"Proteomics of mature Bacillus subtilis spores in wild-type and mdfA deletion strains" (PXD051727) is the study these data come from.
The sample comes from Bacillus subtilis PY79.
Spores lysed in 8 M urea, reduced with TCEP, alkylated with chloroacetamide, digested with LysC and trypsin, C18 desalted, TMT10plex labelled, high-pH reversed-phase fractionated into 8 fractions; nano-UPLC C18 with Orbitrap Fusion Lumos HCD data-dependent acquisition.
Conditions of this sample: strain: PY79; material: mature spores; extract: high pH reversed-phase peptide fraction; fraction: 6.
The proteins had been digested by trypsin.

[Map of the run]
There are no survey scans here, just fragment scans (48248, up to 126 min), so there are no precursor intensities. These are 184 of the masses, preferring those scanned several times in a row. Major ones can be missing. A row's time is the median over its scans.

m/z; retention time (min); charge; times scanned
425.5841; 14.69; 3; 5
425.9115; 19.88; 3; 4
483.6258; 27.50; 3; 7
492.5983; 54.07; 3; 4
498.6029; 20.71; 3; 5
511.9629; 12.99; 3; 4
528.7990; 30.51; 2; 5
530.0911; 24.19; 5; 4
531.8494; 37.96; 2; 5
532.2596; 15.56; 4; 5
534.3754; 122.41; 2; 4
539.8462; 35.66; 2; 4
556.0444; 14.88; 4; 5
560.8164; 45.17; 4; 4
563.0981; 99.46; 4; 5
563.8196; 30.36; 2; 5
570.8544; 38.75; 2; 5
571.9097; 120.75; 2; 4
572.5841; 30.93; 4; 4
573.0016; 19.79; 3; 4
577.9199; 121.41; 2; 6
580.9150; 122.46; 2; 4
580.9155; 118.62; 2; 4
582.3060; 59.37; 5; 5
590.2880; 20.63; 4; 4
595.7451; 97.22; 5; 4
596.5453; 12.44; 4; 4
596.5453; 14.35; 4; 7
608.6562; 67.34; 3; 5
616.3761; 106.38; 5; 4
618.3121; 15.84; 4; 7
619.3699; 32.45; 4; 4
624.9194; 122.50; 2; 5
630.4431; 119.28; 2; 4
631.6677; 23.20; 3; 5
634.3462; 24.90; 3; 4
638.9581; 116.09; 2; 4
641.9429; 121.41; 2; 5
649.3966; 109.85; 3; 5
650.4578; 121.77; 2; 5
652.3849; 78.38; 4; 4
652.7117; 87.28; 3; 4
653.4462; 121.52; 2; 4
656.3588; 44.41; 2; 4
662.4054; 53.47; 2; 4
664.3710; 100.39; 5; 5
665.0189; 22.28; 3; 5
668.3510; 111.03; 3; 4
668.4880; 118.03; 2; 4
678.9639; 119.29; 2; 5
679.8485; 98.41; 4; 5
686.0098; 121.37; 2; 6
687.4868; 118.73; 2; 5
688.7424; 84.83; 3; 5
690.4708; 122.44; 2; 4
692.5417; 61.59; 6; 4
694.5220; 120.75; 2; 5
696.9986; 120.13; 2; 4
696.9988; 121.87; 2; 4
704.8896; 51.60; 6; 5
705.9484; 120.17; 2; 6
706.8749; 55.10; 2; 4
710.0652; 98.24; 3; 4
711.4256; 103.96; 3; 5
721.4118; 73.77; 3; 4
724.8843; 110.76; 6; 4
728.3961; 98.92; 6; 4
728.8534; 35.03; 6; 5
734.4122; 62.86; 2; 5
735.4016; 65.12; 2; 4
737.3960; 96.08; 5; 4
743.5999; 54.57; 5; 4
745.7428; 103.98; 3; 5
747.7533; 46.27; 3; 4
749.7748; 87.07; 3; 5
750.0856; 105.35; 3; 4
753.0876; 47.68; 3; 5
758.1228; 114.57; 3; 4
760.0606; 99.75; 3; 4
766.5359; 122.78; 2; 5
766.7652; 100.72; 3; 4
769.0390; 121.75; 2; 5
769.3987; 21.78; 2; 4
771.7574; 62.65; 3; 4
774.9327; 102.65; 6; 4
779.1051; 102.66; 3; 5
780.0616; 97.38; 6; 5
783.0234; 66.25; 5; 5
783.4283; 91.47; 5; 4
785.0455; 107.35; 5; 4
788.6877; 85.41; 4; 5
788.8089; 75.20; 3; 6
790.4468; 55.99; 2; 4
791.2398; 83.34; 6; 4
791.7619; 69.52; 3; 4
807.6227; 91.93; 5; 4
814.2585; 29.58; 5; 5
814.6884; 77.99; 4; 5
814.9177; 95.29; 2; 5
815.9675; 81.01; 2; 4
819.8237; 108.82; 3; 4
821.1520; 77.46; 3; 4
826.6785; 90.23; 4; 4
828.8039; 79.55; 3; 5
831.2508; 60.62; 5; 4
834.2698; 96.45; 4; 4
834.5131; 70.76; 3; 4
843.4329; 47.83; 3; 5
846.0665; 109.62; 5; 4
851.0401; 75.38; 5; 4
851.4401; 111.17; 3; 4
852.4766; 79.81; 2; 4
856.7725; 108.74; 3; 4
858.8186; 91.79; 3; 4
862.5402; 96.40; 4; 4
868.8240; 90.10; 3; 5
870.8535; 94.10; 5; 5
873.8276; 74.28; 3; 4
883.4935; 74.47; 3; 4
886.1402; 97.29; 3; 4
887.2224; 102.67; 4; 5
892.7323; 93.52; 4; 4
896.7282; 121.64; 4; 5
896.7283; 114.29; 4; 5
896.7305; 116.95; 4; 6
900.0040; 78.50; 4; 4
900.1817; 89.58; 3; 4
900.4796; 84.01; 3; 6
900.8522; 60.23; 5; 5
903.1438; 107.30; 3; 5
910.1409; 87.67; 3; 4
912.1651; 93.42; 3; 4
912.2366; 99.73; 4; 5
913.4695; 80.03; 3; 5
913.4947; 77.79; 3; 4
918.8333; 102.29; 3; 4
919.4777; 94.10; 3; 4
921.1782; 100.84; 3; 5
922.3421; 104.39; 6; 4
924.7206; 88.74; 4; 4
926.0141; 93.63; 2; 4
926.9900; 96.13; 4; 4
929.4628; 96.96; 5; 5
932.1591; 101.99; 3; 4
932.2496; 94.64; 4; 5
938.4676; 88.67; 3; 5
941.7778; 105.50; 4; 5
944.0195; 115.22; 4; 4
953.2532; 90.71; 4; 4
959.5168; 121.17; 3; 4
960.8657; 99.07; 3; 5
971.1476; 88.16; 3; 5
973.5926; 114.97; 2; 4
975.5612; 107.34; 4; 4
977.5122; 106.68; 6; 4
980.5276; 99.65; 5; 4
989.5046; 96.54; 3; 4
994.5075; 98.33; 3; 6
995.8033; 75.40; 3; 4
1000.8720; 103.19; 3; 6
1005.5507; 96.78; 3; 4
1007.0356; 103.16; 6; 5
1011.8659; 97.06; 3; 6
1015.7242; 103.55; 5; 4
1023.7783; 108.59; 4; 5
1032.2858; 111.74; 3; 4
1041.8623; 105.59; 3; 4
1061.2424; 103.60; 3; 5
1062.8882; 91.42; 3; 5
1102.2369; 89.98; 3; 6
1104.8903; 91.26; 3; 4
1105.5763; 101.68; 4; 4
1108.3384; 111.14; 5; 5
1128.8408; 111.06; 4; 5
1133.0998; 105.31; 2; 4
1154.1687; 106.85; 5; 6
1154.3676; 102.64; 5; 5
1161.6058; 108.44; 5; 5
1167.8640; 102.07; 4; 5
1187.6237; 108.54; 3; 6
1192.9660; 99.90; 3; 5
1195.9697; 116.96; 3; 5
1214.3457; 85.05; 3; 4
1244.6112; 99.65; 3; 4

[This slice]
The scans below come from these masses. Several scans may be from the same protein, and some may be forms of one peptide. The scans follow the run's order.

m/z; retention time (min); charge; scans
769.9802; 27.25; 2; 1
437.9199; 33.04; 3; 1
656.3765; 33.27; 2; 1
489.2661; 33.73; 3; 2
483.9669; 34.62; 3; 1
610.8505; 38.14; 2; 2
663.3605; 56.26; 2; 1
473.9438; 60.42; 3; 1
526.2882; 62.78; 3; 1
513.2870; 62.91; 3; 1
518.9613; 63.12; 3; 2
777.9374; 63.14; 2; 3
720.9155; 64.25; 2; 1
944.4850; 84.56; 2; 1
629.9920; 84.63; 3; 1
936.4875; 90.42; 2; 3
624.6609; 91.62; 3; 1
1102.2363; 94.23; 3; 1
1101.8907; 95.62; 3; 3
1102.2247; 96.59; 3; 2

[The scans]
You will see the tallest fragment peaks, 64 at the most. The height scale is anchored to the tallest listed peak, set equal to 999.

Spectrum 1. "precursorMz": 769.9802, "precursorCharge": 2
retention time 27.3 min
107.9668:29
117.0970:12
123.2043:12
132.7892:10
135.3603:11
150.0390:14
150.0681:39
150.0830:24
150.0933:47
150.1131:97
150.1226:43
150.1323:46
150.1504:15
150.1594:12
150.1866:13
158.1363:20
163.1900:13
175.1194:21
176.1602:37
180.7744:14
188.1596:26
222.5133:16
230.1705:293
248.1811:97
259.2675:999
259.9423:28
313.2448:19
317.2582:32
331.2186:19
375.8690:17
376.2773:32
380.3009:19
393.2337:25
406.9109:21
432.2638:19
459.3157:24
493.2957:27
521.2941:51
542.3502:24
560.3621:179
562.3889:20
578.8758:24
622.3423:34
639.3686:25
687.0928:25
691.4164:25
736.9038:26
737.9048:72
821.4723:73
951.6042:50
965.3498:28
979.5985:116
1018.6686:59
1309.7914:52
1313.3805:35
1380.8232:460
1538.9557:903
Matches: {"(+229.16)-YQTK(+229.16)PSK(+229.16)": "90%"}
Source protein: Spore cortex-lytic enzyme (sleB, P50739)
Marked peaks: y1 at 376.2773; y3 at 560.3621; y4^2 at 459.3157; y5 at 1018.6686; b1 at 393.2337; b2 at 521.2941; b3 at 622.3423; b4 at 979.5985; y3-H2O at 542.3502; a2 at 493.2957; a4 at 951.6042; precursor at 1538.9557; whole tag at 230.1705

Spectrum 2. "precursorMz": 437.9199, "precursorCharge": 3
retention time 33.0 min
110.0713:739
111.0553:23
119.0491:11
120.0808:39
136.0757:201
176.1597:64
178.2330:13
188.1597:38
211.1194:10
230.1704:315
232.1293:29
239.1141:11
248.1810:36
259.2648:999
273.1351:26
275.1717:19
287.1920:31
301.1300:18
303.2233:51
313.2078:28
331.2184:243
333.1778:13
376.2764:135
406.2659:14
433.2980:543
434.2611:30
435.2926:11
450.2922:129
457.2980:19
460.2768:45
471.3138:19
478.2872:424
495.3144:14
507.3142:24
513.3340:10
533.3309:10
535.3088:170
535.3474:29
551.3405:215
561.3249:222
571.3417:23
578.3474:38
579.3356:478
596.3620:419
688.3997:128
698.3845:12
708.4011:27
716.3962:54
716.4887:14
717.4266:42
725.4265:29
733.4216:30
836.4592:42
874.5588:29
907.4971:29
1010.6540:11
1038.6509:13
Matches: {"(+229.16)-TFTHYGK(+229.16)": "99%"}
Source protein: Spore cortex-lytic enzyme (sleB, P50739)
Marked peaks: y1 at 376.2764; y2 at 433.2980; y3 at 596.3620; y4 at 733.4216; b1 at 331.2184; b2 at 478.2872; b3 at 579.3356; b4 at 716.3962; y3-H2O at 578.3474; b2-H2O at 460.2768; b3-H2O at 561.3249; b4-H2O at 698.3845; a1 at 303.2233; a2 at 450.2922; a3 at 551.3405; a4 at 688.3997; internal TH-CO at 211.1194; internal TH at 239.1141; internal HY-CO at 273.1351; internal HY at 301.1300; immonium H at 110.0713; immonium F at 120.0808; immonium Y at 136.0757; whole tag at 230.1704

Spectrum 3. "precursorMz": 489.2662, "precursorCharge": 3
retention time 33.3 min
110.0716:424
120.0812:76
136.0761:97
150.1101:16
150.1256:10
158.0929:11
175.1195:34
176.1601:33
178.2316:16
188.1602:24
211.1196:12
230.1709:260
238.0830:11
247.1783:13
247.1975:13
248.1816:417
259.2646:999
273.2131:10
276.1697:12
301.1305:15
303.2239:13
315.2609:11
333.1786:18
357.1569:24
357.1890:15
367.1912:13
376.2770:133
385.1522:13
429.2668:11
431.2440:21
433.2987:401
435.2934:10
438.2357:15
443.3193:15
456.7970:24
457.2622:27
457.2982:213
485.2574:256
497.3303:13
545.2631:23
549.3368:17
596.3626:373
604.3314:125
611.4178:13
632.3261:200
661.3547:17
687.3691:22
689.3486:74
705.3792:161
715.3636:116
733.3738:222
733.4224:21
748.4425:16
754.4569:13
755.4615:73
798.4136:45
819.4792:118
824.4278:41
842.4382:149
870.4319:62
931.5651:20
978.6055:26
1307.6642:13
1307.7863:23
Compared with scan 2, the neutral mass is about 154.04 Da heavier. Recurring here: scan 2's y1, y2, y3 and y4. Moved by the same mass: that scan's b1 to 485.2574 (b3 here), b2 to 632.3261 (b4 here), b3 to 733.3738 (b5 here), b4 to 870.4319 (b6 here).
Matches: {"(+229.16)-GN(-17.03)TFTHYGK(+229.16)": "70%", "none of these": "30%"}
Source protein: Spore cortex-lytic enzyme (sleB, P50739), if the peptide is right
Marked peaks: y1 at 376.2770; y2 at 433.2987; y3 at 596.3626; y4 at 733.4224; b3 at 485.2574; b4 at 632.3261; b5 at 733.3738; b6 at 870.4319; b5-H2O at 715.3636; a3 at 457.2622; a4 at 604.3314; a5 at 705.3792; a6 at 842.4382; internal HY at 301.1305; immonium H at 110.0716; immonium F at 120.0812; immonium Y at 136.0761; whole tag at 230.1709

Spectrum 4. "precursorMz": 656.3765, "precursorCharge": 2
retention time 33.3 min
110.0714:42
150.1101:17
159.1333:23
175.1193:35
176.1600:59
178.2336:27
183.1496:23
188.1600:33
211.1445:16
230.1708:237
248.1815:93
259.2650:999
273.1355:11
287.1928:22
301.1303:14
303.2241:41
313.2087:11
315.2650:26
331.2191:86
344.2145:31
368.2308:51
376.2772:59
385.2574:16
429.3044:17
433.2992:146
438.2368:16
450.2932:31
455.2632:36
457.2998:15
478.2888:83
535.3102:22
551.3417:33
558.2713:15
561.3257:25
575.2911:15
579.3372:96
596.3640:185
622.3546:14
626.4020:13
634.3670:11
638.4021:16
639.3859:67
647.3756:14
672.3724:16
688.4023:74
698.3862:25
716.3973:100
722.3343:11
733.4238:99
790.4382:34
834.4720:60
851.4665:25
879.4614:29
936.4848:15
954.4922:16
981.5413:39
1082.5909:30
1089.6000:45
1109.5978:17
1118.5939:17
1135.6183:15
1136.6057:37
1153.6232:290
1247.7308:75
The same neutral mass as scan 2, at another charge and at about the same time. The peaks in common include that scan's b1, b2, b3, b4, y1, y2, y3 and y4.
Matches: {"(+229.16)-TFTHYGK(+229.16)": "99%"}
Source protein: Spore cortex-lytic enzyme (sleB, P50739)
Marked peaks: y1 at 376.2772; y2 at 433.2992; y3 at 596.3640; y4 at 733.4238; y5 at 834.4720; y6 at 981.5413; b1 at 331.2191; b2 at 478.2888; b3 at 579.3372; b4 at 716.3973; b5 at 879.4614; b6 at 936.4848; b3-H2O at 561.3257; b4-H2O at 698.3862; a1 at 303.2241; a2 at 450.2932; a3 at 551.3417; a4 at 688.4023; a5 at 851.4665; precursor-H2O^2 at 647.3756; immonium H at 110.0714; whole tag at 230.1708

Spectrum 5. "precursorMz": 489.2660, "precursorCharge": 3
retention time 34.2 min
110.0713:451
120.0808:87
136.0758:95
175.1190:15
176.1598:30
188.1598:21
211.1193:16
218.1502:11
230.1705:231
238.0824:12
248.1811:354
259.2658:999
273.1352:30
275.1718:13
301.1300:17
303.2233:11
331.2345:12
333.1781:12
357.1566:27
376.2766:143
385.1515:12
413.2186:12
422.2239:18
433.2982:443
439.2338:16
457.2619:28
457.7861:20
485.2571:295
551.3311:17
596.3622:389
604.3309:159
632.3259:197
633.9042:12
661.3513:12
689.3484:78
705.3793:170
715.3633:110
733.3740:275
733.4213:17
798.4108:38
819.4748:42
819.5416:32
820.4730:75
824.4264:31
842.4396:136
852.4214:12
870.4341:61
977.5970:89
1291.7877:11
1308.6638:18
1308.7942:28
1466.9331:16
Compared with scan 4, the neutral mass is about 154.04 Da heavier. The peaks in common include that scan's y1, y2, y3 and y4. Moved by the same mass: that scan's b1 to 485.2571 (b3 here), b2 to 632.3259 (b4 here), b3 to 733.3740 (b5 here), b4 to 870.4341 (b6 here).
Matches: {"(+229.16)-GN(-17.03)TFTHYGK(+229.16)": "70%", "none of these": "30%"}
Source protein: Spore cortex-lytic enzyme (sleB, P50739), if the peptide is right
Marked peaks: y1 at 376.2766; y2 at 433.2982; y3 at 596.3622; y4 at 733.4213; b3 at 485.2571; b4 at 632.3259; b5 at 733.3740; b6 at 870.4341; b5-H2O at 715.3633; b6-H2O at 852.4214; a3 at 457.2619; a4 at 604.3309; a5 at 705.3793; a6 at 842.4396; internal HY-CO at 273.1352; internal HY at 301.1300; immonium H at 110.0713; immonium F at 120.0808; immonium Y at 136.0758; whole tag at 230.1705

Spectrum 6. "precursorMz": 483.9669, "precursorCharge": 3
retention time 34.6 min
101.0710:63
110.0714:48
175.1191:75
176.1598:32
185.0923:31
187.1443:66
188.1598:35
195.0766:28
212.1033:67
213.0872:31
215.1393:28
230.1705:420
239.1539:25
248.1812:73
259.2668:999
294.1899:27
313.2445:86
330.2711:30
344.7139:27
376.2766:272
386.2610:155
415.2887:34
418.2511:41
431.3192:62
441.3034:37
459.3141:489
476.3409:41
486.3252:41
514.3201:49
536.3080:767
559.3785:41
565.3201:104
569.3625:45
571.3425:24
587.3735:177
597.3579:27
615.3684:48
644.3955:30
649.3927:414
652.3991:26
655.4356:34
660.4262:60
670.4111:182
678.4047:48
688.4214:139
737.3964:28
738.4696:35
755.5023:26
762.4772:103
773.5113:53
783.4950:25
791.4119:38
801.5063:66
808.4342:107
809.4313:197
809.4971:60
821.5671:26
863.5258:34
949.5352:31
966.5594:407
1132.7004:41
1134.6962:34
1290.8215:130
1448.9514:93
Matches: {"TK(+229.16)QTLIC(+57.02)K(+229.16)": "99%"}
Source protein: Spore cortex-lytic enzyme (sleB, P50739)
Marked peaks: y1 at 376.2766; y2 at 536.3080; y3 at 649.3927; y4 at 762.4772; y5 at 863.5258; b2 at 459.3141; b3 at 587.3735; b3^2 at 294.1899; b4 at 688.4214; b4^2 at 344.7139; b5 at 801.5063; b2-H2O at 441.3034; b3-H2O at 569.3625; b4-H2O at 670.4111; b5-H2O at 783.4950; a2 at 431.3192; a3 at 559.3785; a4 at 660.4262; a5 at 773.5113; internal TL-CO at 187.1443; internal TL at 215.1393; internal K(+229.16)Q at 486.3252; immonium Q at 101.0710; whole tag at 230.1705

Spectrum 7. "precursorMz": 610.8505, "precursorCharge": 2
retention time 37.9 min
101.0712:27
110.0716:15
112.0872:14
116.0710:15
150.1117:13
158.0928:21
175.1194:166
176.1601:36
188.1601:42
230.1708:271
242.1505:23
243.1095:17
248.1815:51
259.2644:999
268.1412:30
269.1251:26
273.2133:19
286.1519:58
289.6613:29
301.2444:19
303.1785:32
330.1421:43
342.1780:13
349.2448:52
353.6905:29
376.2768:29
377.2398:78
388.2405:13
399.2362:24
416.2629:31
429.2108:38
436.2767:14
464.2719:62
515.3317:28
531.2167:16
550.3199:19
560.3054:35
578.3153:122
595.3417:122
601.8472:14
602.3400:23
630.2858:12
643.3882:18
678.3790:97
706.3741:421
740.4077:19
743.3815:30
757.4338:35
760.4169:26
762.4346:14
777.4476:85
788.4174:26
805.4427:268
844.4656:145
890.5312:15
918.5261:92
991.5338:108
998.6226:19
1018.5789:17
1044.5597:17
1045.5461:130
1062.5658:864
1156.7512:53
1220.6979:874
Matches: {"(+229.16)-FSNQVIQR": "99%"}
Source protein: Spore cortex-lytic enzyme (sleB, P50739)
Marked peaks: y1 at 175.1194; y2 at 303.1785; y3 at 416.2629; y4 at 515.3317; y5 at 643.3882; y6 at 757.4338; y7 at 844.4656; b1 at 377.2398; b2 at 464.2719; b3 at 578.3153; b4 at 706.3741; b5 at 805.4427; b6 at 918.5261; y1-NH3 at 158.0928; y2-NH3 at 286.1519; y3-NH3 at 399.2362; y6-NH3 at 740.4077; b3-H2O at 560.3054; b5-NH3 at 788.4174; a1 at 349.2448; a2 at 436.2767; a3 at 550.3199; a4 at 678.3790; a5 at 777.4476; a6 at 890.5312; precursor-H2O^2 at 601.8472; precursor-NH3^2 at 602.3400; precursor at 1220.6979; internal SNQ at 330.1421; internal NQV at 342.1780; internal SNQV at 429.2108; immonium Q at 101.0712; immonium R-NH3 at 112.0872; whole tag at 230.1708

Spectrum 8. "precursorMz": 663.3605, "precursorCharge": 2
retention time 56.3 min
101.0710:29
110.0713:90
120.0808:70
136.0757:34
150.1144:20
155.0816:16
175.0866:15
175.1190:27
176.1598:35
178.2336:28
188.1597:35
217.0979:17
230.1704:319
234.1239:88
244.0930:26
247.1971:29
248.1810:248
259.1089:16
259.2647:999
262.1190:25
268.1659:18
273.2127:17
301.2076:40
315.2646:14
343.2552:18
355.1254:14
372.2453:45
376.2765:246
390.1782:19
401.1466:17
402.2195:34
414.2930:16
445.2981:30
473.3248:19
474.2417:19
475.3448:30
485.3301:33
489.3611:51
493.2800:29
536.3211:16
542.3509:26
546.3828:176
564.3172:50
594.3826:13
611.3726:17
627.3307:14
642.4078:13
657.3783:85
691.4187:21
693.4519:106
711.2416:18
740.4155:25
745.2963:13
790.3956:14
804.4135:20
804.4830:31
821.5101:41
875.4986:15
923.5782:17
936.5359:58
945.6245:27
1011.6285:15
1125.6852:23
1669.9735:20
Matches: {"NFQDQFGLK(+229.16)": "99%"}
Source protein: Spore cortex-lytic enzyme (sleB, P50739)
Marked peaks: y1 at 376.2765; y2 at 489.3611; y3 at 546.3828; y4 at 693.4519; y5 at 821.5101; y6 at 936.5359; b2 at 262.1190; b3 at 390.1782; y5-NH3 at 804.4830; a2 at 234.1239; immonium Q at 101.0710; immonium F at 120.0808; whole tag at 230.1704

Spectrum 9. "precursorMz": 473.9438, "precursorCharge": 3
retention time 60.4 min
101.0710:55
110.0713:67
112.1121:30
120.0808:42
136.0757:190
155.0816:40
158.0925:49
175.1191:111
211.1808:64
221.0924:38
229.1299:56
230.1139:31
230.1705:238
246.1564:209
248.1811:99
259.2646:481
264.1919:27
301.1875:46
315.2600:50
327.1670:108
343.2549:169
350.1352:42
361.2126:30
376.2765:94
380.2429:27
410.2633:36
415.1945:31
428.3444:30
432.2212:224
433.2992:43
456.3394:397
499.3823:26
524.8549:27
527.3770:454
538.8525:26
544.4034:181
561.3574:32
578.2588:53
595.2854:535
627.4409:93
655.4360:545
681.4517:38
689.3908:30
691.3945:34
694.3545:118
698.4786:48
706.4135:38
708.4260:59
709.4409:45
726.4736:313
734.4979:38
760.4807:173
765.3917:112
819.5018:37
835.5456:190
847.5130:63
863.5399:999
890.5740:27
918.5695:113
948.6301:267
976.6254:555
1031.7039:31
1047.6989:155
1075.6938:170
Matches: {"(+229.16)-LLAQAVYGEAR": "99%"}
Source protein: Spore cortex-lytic enzyme (sleB, P50739)
Marked peaks: y1 at 175.1191; y2 at 246.1564; y4 at 432.2212; y5 at 595.2854; y6 at 694.3545; y7 at 765.3917; b1 at 343.2549; b2 at 456.3394; b3 at 527.3770; b4 at 655.4360; b5 at 726.4736; y1-NH3 at 158.0925; y2-NH3 at 229.1299; y4-NH3 at 415.1945; y5-NH3 at 578.2588; b5-NH3 at 709.4409; a1 at 315.2600; a2 at 428.3444; a3 at 499.3823; a4 at 627.4409; a5 at 698.4786; internal YG at 221.0924; internal YGE at 350.1352; immonium Q at 101.0710; immonium Y at 136.0757; whole tag at 230.1705

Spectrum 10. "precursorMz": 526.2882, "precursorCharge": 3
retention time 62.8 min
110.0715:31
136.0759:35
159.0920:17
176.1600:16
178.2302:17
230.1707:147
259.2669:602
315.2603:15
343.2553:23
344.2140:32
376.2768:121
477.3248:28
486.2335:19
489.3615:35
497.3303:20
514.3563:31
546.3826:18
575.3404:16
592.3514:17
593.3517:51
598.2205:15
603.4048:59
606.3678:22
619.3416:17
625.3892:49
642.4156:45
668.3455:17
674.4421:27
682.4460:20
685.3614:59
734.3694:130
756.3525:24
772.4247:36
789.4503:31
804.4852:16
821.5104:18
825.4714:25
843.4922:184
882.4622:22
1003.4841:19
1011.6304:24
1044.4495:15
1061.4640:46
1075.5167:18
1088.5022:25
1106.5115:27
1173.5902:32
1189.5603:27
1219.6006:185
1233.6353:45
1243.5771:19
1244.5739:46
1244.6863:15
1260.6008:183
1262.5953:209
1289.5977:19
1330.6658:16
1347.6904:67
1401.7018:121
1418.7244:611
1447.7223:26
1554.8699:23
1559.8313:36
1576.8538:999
Matches: {"(+229.16)-NFQDQFGLK(+229.16) with a sodium ion in place of a proton (+21.982 Da) (unlocalised)": "40%", "none of these": "60%"}
Source protein: Spore cortex-lytic enzyme (sleB, P50739), if the peptide is right
Marked peaks: y1 at 376.2768; y2 at 489.3615; y3 at 546.3826; y5 at 821.5104; b1 at 344.2140; b3 at 619.3416; b4 at 756.3525; b7 at 1088.5022; y5-NH3 at 804.4852; precursor at 1576.8538; whole tag at 230.1707

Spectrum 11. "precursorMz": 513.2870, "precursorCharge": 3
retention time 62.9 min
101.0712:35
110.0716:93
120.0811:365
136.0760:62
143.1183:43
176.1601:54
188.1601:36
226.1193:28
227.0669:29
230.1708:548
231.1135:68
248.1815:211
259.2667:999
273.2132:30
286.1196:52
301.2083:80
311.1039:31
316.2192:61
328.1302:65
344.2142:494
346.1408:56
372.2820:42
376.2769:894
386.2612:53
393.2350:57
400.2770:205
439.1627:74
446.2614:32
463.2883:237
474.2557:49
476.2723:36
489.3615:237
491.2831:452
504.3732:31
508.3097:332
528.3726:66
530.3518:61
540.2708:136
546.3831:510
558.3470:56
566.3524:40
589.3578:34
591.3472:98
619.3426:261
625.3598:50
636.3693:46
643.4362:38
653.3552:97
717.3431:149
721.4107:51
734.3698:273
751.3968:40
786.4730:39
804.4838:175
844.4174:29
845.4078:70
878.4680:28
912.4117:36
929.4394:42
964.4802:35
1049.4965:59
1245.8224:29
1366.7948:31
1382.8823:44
Against scan 8, this peptide measures about 212.13 Da heavier. Recurring here: scan 8's y1, y2 and y3.
Matches: {"(+229.16)-NFQDQ(-17.03)FGLK(+229.16)": "75%", "none of these": "25%"}
Source protein: Spore cortex-lytic enzyme (sleB, P50739), if the peptide is right
Marked peaks: y1 at 376.2769; y2 at 489.3615; y3 at 546.3831; y5 at 804.4838; b1 at 344.2142; b2 at 491.2831; b3 at 619.3426; b4 at 734.3698; b5 at 845.4078; b7 at 1049.4965; y3-H2O at 528.3726; b2-NH3 at 474.2557; b4-NH3 at 717.3431; a1 at 316.2192; a2 at 463.2883; a3 at 591.3472; internal DQ(-17.03) at 227.0669; immonium Q at 101.0712; immonium F at 120.0811; whole tag at 230.1708

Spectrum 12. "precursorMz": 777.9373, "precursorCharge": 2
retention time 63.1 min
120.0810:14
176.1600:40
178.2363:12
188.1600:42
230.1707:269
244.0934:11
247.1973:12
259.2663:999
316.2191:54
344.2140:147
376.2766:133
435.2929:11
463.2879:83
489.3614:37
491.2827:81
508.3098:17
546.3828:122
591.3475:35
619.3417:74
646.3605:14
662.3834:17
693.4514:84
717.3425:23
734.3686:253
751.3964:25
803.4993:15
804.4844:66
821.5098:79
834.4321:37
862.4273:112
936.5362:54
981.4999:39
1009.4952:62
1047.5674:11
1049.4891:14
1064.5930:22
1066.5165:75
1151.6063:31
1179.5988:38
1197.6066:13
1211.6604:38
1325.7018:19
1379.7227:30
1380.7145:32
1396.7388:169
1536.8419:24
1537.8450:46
Against scan 8, the neutral mass is about 229.15 Da heavier. Shared peaks include that scan's y1, y2, y3, y4, y5 and y6. Shifted by that mass: that scan's b2 to 491.2827, b3 to 619.3417.
Matches: {"(+229.16)-NFQDQFGLK(+229.16)": "99%"}
Source protein: Spore cortex-lytic enzyme (sleB, P50739)
Marked peaks: y1 at 376.2766; y2 at 489.3614; y3 at 546.3828; y4 at 693.4514; y5 at 821.5098; y6 at 936.5362; y7 at 1064.5930; y8 at 1211.6604; b1 at 344.2140; b2 at 491.2827; b3 at 619.3417; b4 at 734.3686; b5 at 862.4273; b6 at 1009.4952; b7 at 1066.5165; b8 at 1179.5988; y5-NH3 at 804.4844; y7-NH3 at 1047.5674; b4-NH3 at 717.3425; b7-NH3 at 1049.4891; a1 at 316.2191; a2 at 463.2879; a3 at 591.3475; a5 at 834.4321; a6 at 981.4999; a8 at 1151.6063; internal QD at 244.0934; immonium F at 120.0810; whole tag at 230.1707

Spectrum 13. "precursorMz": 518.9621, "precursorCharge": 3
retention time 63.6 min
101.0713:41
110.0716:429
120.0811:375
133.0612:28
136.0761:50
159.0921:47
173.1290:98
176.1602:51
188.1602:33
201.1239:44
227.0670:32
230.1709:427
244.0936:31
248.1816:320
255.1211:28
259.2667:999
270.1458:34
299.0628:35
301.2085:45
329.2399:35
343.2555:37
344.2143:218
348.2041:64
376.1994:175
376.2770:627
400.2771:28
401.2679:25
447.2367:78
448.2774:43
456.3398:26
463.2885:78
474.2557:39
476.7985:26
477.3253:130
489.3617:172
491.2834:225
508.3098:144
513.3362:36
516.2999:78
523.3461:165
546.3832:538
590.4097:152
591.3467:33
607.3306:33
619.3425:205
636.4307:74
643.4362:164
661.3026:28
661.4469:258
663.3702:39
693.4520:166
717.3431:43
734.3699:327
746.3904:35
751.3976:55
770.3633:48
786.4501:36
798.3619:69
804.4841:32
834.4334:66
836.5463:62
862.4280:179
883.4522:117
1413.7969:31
Same neutral mass as scan 12, in a different charge state and at about the same time. Recurring here: scan 12's b2, b3, b4, b5, y1, y2, y3 and y4.
Matches: {"(+229.16)-NFQDQFGLK(+229.16)": "99%"}
Source protein: Spore cortex-lytic enzyme (sleB, P50739)
Marked peaks: y1 at 376.2770; y2 at 489.3617; y3 at 546.3832; y4 at 693.4520; b1 at 344.2143; b2 at 491.2834; b3 at 619.3425; b4 at 734.3699; b5 at 862.4280; y5-NH3 at 804.4841; b2-NH3 at 474.2557; b4-NH3 at 717.3431; a2 at 463.2885; a3 at 591.3467; a5 at 834.4334; immonium Q at 101.0713; immonium F at 120.0811; whole tag at 230.1709

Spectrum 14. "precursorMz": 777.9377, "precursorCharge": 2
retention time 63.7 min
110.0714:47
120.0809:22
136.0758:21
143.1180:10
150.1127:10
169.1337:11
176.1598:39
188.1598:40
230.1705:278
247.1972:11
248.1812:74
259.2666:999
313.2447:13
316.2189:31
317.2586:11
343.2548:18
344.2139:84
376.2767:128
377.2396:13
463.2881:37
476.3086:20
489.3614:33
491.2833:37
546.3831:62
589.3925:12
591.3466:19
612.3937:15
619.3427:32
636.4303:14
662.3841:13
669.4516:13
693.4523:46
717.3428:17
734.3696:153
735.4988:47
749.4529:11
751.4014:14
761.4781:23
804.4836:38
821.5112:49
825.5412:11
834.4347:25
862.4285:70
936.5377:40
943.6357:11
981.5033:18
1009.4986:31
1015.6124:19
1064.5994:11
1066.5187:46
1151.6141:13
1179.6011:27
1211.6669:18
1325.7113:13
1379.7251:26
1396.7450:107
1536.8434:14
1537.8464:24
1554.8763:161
The same precursor as scan 12. Recurring here: that scan's y1, y2, y3, y4, y5, y6, y7 and y8.
Matches: {"(+229.16)-NFQDQFGLK(+229.16)": "99%"}
Source protein: Spore cortex-lytic enzyme (sleB, P50739)
Marked peaks: y1 at 376.2767; y2 at 489.3614; y3 at 546.3831; y4 at 693.4523; y5 at 821.5112; y6 at 936.5377; y7 at 1064.5994; y8 at 1211.6669; b1 at 344.2139; b2 at 491.2833; b3 at 619.3427; b4 at 734.3696; b5 at 862.4285; b6 at 1009.4986; b7 at 1066.5187; b8 at 1179.6011; y5-NH3 at 804.4836; b4-NH3 at 717.3428; a1 at 316.2189; a2 at 463.2881; a3 at 591.3466; a5 at 834.4347; a6 at 981.5033; a8 at 1151.6141; precursor at 1554.8763; immonium F at 120.0809; whole tag at 230.1705

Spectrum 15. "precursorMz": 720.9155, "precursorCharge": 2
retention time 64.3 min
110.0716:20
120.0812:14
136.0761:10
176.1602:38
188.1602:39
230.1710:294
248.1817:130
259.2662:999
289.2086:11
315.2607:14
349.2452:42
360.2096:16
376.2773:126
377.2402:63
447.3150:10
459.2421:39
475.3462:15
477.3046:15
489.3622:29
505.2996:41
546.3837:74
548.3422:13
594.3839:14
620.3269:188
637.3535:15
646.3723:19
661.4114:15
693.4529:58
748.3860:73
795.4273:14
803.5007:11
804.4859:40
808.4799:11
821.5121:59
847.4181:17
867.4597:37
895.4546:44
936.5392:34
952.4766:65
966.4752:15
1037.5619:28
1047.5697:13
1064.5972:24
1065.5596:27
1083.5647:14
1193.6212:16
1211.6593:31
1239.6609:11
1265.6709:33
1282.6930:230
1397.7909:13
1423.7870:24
Against scan 12, the neutral mass is about 114.04 Da lighter. The peaks in common include that scan's y1, y2, y3, y4, y5, y6 and y7. Shifted by that mass: scan 12's b2 to 377.2402 (b1 here), b3 to 505.2996 (b2 here), b4 to 620.3269 (b3 here), b5 to 748.3860 (b4 here), b6 to 895.4546 (b5 here).
Matches: {"(+229.16)-FQDQFGLK(+229.16)": "99%"}
Source protein: Spore cortex-lytic enzyme (sleB, P50739)
Marked peaks: y1 at 376.2773; y2 at 489.3622; y3 at 546.3837; y4 at 693.4529; y5 at 821.5121; y6 at 936.5392; y7 at 1064.5972; b1 at 377.2402; b2 at 505.2996; b3 at 620.3269; b4 at 748.3860; b5 at 895.4546; b6 at 952.4766; b7 at 1065.5596; y5-NH3 at 804.4859; y7-NH3 at 1047.5697; a1 at 349.2452; a2 at 477.3046; a5 at 867.4597; a7 at 1037.5619; immonium F at 120.0812; whole tag at 230.1710

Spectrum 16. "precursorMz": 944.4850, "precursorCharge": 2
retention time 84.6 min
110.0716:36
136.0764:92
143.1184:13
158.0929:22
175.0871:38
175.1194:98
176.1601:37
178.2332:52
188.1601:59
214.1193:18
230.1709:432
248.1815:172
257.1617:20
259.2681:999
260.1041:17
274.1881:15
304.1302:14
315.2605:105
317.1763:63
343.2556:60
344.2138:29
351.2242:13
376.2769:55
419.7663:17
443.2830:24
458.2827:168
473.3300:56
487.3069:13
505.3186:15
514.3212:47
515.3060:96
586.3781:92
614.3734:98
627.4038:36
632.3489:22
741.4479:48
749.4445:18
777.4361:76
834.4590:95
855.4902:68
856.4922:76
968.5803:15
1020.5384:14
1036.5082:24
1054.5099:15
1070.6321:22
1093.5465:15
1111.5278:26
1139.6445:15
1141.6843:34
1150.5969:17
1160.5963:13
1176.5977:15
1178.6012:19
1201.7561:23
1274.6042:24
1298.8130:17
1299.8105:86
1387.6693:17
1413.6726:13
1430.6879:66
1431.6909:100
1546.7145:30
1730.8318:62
Matches: {"(+229.16)-IDGVYGWGTYW(+15.99)AVR": "70%", "none of these": "30%"}
Source protein: Spore cortex-lytic enzyme (sleB, P50739), if the peptide is right
Marked peaks: y1 at 175.1194; y2 at 274.1881; y8 at 1054.5099; y9 at 1111.5278; y10 at 1274.6042; y12 at 1430.6879; b1 at 343.2556; b2 at 458.2827; b3 at 515.3060; b4 at 614.3734; b5 at 777.4361; b6 at 834.4590; b7 at 1020.5384; b9 at 1178.6012; y1-NH3 at 158.0929; y2-NH3 at 257.1617; y8-H2O at 1036.5082; y12-NH3 at 1413.6726; b9-H2O at 1160.5963; a1 at 315.2605; a3 at 487.3069; a4 at 586.3781; a5 at 749.4445; immonium Y at 136.0764; whole tag at 230.1709; y12 M+1 at 1431.6909

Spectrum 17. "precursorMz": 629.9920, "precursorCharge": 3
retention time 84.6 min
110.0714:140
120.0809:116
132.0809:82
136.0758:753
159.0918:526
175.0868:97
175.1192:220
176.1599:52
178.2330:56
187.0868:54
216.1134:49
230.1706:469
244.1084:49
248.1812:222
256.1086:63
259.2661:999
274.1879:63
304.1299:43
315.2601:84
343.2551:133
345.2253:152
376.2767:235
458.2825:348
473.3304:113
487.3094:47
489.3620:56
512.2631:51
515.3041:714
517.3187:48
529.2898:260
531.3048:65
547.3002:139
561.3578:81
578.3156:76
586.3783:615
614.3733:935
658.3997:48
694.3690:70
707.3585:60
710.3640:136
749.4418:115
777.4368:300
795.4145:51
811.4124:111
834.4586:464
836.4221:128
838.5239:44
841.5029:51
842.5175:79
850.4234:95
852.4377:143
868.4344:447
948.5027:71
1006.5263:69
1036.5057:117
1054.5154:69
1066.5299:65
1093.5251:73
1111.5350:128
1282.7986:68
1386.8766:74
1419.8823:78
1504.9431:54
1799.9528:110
Matches: {"(+229.16)-IDGVYGWGTYW(+15.99)AVR": "75%", "none of these": "25%"}
Source protein: Spore cortex-lytic enzyme (sleB, P50739), if the peptide is right
Marked peaks: y1 at 175.1192; y2 at 274.1879; y3 at 345.2253; y4 at 547.3002; y5 at 710.3640; y6 at 811.4124; y7 at 868.4344; y8 at 1054.5154; y9 at 1111.5350; b1 at 343.2551; b2 at 458.2825; b3 at 515.3041; b4 at 614.3733; b5 at 777.4368; b6 at 834.4586; y4-H2O at 529.2898; y7-H2O at 850.4234; y8-H2O at 1036.5057; y9-H2O at 1093.5251; a1 at 315.2601; a3 at 487.3094; a4 at 586.3783; a5 at 749.4418; internal GW-CO at 216.1134; internal GW at 244.1084; immonium Y at 136.0758; immonium W at 159.0918; whole tag at 230.1706

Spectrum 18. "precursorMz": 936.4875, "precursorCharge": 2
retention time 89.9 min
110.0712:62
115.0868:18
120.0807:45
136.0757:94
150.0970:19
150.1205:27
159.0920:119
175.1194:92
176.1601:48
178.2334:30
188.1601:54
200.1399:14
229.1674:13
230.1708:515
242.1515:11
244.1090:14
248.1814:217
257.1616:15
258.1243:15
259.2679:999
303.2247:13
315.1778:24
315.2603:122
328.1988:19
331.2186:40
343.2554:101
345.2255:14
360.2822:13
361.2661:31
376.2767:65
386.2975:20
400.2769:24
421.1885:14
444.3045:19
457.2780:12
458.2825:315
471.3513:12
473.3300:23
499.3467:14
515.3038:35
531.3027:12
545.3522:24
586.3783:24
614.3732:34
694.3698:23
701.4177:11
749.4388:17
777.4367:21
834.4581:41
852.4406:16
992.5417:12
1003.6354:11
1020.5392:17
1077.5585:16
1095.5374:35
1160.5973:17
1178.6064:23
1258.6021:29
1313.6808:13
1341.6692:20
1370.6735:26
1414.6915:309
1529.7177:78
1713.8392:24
Matches: {"(+229.16)-IDGVYGWGTYWAVR": "99%"}
Source protein: Spore cortex-lytic enzyme (sleB, P50739)
Marked peaks: y1 at 175.1194; y3 at 345.2255; y4 at 531.3027; y5 at 694.3698; y7 at 852.4406; y9 at 1095.5374; y10 at 1258.6021; y12 at 1414.6915; y13 at 1529.7177; b1 at 343.2554; b2 at 458.2825; b3 at 515.3038; b4 at 614.3732; b5 at 777.4367; b6 at 834.4581; b7 at 1020.5392; b8 at 1077.5585; b9 at 1178.6064; b10 at 1341.6692; y2-NH3 at 257.1616; y3-NH3 at 328.1988; b9-H2O at 1160.5973; a1 at 315.2603; a4 at 586.3783; a5 at 749.4388; a7 at 992.5417; a10 at 1313.6808; internal YWA at 421.1885; immonium Y at 136.0757; immonium W at 159.0920; whole tag at 230.1708

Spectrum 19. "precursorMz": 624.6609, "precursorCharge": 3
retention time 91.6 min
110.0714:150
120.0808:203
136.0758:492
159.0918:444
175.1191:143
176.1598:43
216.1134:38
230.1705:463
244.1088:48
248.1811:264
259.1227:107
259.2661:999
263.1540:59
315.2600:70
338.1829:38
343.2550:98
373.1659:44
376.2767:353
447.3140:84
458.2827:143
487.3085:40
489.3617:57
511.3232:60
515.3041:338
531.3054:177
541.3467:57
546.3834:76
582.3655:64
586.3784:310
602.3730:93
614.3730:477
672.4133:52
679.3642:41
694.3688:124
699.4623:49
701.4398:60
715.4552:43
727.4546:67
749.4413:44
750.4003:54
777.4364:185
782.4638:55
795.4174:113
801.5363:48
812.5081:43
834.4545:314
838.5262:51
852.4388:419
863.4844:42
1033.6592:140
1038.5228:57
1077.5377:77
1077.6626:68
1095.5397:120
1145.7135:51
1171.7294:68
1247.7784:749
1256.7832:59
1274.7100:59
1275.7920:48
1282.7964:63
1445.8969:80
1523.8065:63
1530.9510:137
The same neutral mass as scan 18, in a different charge state, but 2 min later. Recurring here: that scan's b4, b5, b6, y1, y4, y5, y7 and y9.
Matches: {"(+229.16)-IDGVYGWGTYWAVR": "99%"}
Source protein: Spore cortex-lytic enzyme (sleB, P50739)
Marked peaks: y1 at 175.1191; y4 at 531.3054; y5 at 694.3688; y6 at 795.4174; y7 at 852.4388; y8 at 1038.5228; y9 at 1095.5397; b1 at 343.2550; b2 at 458.2827; b3 at 515.3041; b4 at 614.3730; b5 at 777.4364; b6 at 834.4545; a1 at 315.2600; a3 at 487.3085; a4 at 586.3784; a5 at 749.4413; immonium Y at 136.0758; immonium W at 159.0918; whole tag at 230.1705

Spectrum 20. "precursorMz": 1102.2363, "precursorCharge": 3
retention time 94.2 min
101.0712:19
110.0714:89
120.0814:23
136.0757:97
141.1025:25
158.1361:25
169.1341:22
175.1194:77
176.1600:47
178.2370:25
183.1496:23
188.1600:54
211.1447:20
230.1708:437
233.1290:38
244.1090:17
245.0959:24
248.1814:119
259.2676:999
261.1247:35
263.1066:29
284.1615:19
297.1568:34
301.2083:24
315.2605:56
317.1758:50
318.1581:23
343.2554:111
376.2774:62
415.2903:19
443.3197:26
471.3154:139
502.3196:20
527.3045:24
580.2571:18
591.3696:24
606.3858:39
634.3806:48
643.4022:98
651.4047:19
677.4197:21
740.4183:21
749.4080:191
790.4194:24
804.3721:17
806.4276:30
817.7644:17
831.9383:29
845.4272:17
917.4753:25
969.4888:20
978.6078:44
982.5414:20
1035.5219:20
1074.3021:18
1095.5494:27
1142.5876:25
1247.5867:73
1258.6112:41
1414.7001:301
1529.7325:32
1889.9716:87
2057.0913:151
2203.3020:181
Matches: {"(+229.16)-LQYN(+0.98)GYYNGK(+229.16)IDGVYGWGTYWAVR picked at isotope +2": "90%"}
Source protein: Spore cortex-lytic enzyme (sleB, P50739)
Marked peaks: y1 at 175.1194; y9 at 1095.5494; y10 at 1258.6112; y12 at 1414.7001; y13 at 1529.7325; y16 at 2057.0913; b1 at 343.2554; b2 at 471.3154; b3 at 634.3806; b4 at 749.4080; b5 at 806.4276; b6 at 969.4888; a1 at 315.2605; a2 at 443.3197; a3 at 606.3858; internal GK(+229.16)ID at 643.4022; immonium Q at 101.0712; immonium Y at 136.0757; whole tag at 230.1708

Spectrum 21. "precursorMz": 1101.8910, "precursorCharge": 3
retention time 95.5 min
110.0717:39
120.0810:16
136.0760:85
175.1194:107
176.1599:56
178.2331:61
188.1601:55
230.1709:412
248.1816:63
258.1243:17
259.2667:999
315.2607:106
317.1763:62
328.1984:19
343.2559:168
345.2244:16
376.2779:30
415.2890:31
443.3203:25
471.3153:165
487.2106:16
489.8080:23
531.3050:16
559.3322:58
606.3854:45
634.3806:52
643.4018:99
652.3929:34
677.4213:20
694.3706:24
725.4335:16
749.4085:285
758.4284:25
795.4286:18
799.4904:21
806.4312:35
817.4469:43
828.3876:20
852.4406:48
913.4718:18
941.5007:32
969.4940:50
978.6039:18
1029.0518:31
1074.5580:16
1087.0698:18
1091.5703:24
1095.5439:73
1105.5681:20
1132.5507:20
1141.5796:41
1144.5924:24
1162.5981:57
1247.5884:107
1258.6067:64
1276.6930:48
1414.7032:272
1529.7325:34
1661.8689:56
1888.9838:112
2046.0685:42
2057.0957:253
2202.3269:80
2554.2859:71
Relative to scan 19, this peptide measures about 1431.69 Da heavier. Shared peaks include that scan's b1, y1, y4, y5, y7 and y9. Shifted by that mass: scan 19's b4 to 2046.0685 (b14 here).
Matches: {"(+229.16)-LQYN(+0.98)GYYN(+0.98)GK(+229.16)IDGVYGWGTYWAVR": "99%"}
Source protein: Spore cortex-lytic enzyme (sleB, P50739)
Marked peaks: y1 at 175.1194; y3 at 345.2244; y4 at 531.3050; y5 at 694.3706; y7 at 852.4406; y9 at 1095.5439; y10 at 1258.6067; y12 at 1414.7032; y13 at 1529.7325; y16 at 2057.0957; y16^2 at 1029.0518; b1 at 343.2559; b2 at 471.3153; b3 at 634.3806; b4 at 749.4085; b5 at 806.4312; b6 at 969.4940; b7 at 1132.5507; b8 at 1247.5884; b10 at 1661.8689; b14 at 2046.0685; y3-NH3 at 328.1984; a1 at 315.2607; a2 at 443.3203; a3 at 606.3854; a6 at 941.5007; internal WA at 258.1243; internal GK(+229.16) at 415.2890; internal N(+0.98)GK(+229.16)I at 643.4018; immonium Y at 136.0760; whole tag at 230.1709

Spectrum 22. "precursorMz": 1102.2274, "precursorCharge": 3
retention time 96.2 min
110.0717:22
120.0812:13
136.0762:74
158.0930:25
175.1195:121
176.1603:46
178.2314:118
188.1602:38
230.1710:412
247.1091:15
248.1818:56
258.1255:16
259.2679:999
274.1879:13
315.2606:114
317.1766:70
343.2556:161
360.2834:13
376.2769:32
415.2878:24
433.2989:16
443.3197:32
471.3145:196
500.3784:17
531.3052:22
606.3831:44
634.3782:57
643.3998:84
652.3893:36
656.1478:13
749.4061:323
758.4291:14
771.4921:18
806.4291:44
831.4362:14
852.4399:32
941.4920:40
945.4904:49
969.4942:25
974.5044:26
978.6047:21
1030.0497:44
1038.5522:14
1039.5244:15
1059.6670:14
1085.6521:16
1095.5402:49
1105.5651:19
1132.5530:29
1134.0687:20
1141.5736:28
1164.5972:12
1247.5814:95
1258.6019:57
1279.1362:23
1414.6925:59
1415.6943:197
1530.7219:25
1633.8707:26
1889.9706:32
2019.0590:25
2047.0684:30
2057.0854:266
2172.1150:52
Matches: {"(+229.16)-LQYN(+0.98)GYYNGK(+229.16)IDGVYGWGTYWAVR picked at isotope +2": "90%"}
Source protein: Spore cortex-lytic enzyme (sleB, P50739)
Marked peaks: y1 at 175.1195; y2 at 274.1879; y4 at 531.3052; y7 at 852.4399; y9 at 1095.5402; y10 at 1258.6019; y12 at 1414.6925; y16 at 2057.0854; b1 at 343.2556; b2 at 471.3145; b3 at 634.3782; b4 at 749.4061; b5 at 806.4291; b6 at 969.4942; b7 at 1132.5530; y1-NH3 at 158.0930; a1 at 315.2606; a2 at 443.3197; a3 at 606.3831; a6 at 941.4920; internal GK(+229.16)ID at 643.3998; immonium Y at 136.0762; whole tag at 230.1710; y12 M+1 at 1415.6943

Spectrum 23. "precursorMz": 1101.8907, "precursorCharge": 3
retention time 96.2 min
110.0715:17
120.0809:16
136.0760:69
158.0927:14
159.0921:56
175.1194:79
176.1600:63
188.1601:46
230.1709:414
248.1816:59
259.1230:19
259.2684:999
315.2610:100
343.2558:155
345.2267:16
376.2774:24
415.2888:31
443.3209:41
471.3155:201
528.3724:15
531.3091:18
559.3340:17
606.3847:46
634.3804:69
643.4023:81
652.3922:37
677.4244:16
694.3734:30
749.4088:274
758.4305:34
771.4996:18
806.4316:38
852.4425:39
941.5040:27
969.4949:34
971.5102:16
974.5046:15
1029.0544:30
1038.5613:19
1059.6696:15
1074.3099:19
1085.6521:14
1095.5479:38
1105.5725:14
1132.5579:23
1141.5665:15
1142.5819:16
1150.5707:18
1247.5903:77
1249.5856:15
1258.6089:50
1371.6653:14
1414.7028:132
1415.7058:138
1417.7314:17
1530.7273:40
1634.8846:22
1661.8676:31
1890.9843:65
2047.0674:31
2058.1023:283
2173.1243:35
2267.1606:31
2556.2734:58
The same precursor as scan 21. The peaks in common include scan 21's y3, y4, y5, y7, y9, y10, y12 and y16^2.
Matches: {"(+229.16)-LQYN(+0.98)GYYN(+0.98)GK(+229.16)IDGVYGWGTYWAVR": "99%"}
Source protein: Spore cortex-lytic enzyme (sleB, P50739)
Marked peaks: y1 at 175.1194; y3 at 345.2267; y4 at 531.3091; y5 at 694.3734; y7 at 852.4425; y9 at 1095.5479; y10 at 1258.6089; y12 at 1414.7028; y16^2 at 1029.0544; b1 at 343.2558; b2 at 471.3155; b3 at 634.3804; b4 at 749.4088; b5 at 806.4316; b6 at 969.4949; b7 at 1132.5579; b8 at 1247.5903; b10 at 1661.8676; y1-NH3 at 158.0927; a1 at 315.2610; a2 at 443.3209; a3 at 606.3847; a6 at 941.5040; internal GK(+229.16)I at 528.3724; internal N(+0.98)GK(+229.16)I at 643.4023; immonium Y at 136.0760; immonium W at 159.0921; whole tag at 230.1709; y12 M+1 at 1415.7058

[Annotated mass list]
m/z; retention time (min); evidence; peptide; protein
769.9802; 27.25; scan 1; (+229.16)-YQTK(+229.16)PSK(+229.16); sleB
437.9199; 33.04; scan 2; (+229.16)-TFTHYGK(+229.16); sleB
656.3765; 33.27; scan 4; (+229.16)-TFTHYGK(+229.16); sleB
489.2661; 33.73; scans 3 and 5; (+229.16)-GN(-17.03)TFTHYGK(+229.16) (uncertain); sleB, if the peptide is right
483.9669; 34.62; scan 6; TK(+229.16)QTLIC(+57.02)K(+229.16); sleB
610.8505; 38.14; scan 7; (+229.16)-FSNQVIQR; sleB
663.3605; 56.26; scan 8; NFQDQFGLK(+229.16); sleB
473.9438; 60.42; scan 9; (+229.16)-LLAQAVYGEAR; sleB
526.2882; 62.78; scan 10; (+229.16)-NFQDQFGLK(+229.16), carrying a sodium ion in place of a proton (+21.982 Da) at an undetermined site (only a guess); sleB, if the peptide is right
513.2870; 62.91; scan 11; (+229.16)-NFQDQ(-17.03)FGLK(+229.16) (uncertain); sleB, if the peptide is right
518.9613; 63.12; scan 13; (+229.16)-NFQDQFGLK(+229.16); sleB
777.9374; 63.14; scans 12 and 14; (+229.16)-NFQDQFGLK(+229.16); sleB
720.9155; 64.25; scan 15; (+229.16)-FQDQFGLK(+229.16); sleB
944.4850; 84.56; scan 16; (+229.16)-IDGVYGWGTYW(+15.99)AVR (uncertain); sleB, if the peptide is right
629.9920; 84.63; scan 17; (+229.16)-IDGVYGWGTYW(+15.99)AVR (uncertain); sleB, if the peptide is right
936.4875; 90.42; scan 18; (+229.16)-IDGVYGWGTYWAVR; sleB
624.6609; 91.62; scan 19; (+229.16)-IDGVYGWGTYWAVR; sleB
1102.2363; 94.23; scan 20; (+229.16)-LQYN(+0.98)GYYNGK(+229.16)IDGVYGWGTYWAVR picked at isotope +2; sleB
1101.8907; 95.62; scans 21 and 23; (+229.16)-LQYN(+0.98)GYYN(+0.98)GK(+229.16)IDGVYGWGTYWAVR; sleB
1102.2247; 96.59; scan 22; (+229.16)-LQYN(+0.98)GYYNGK(+229.16)IDGVYGWGTYWAVR picked at isotope +2; sleB

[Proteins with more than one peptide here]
- Scans 1, 2, 4, 6, 7, 8, 9, 12, 13, 14, 15, 18, 19, 20, 21, 22 and 23: 9 peptides of Spore cortex-lytic enzyme (sleB, P50739). These scans cover residues 30-37, 51-83, 93-100, 117-123, 128-134 and 195-205 of its 305 residues. Scans 3, 5, 10, 11, 16 and 17 may belong here too.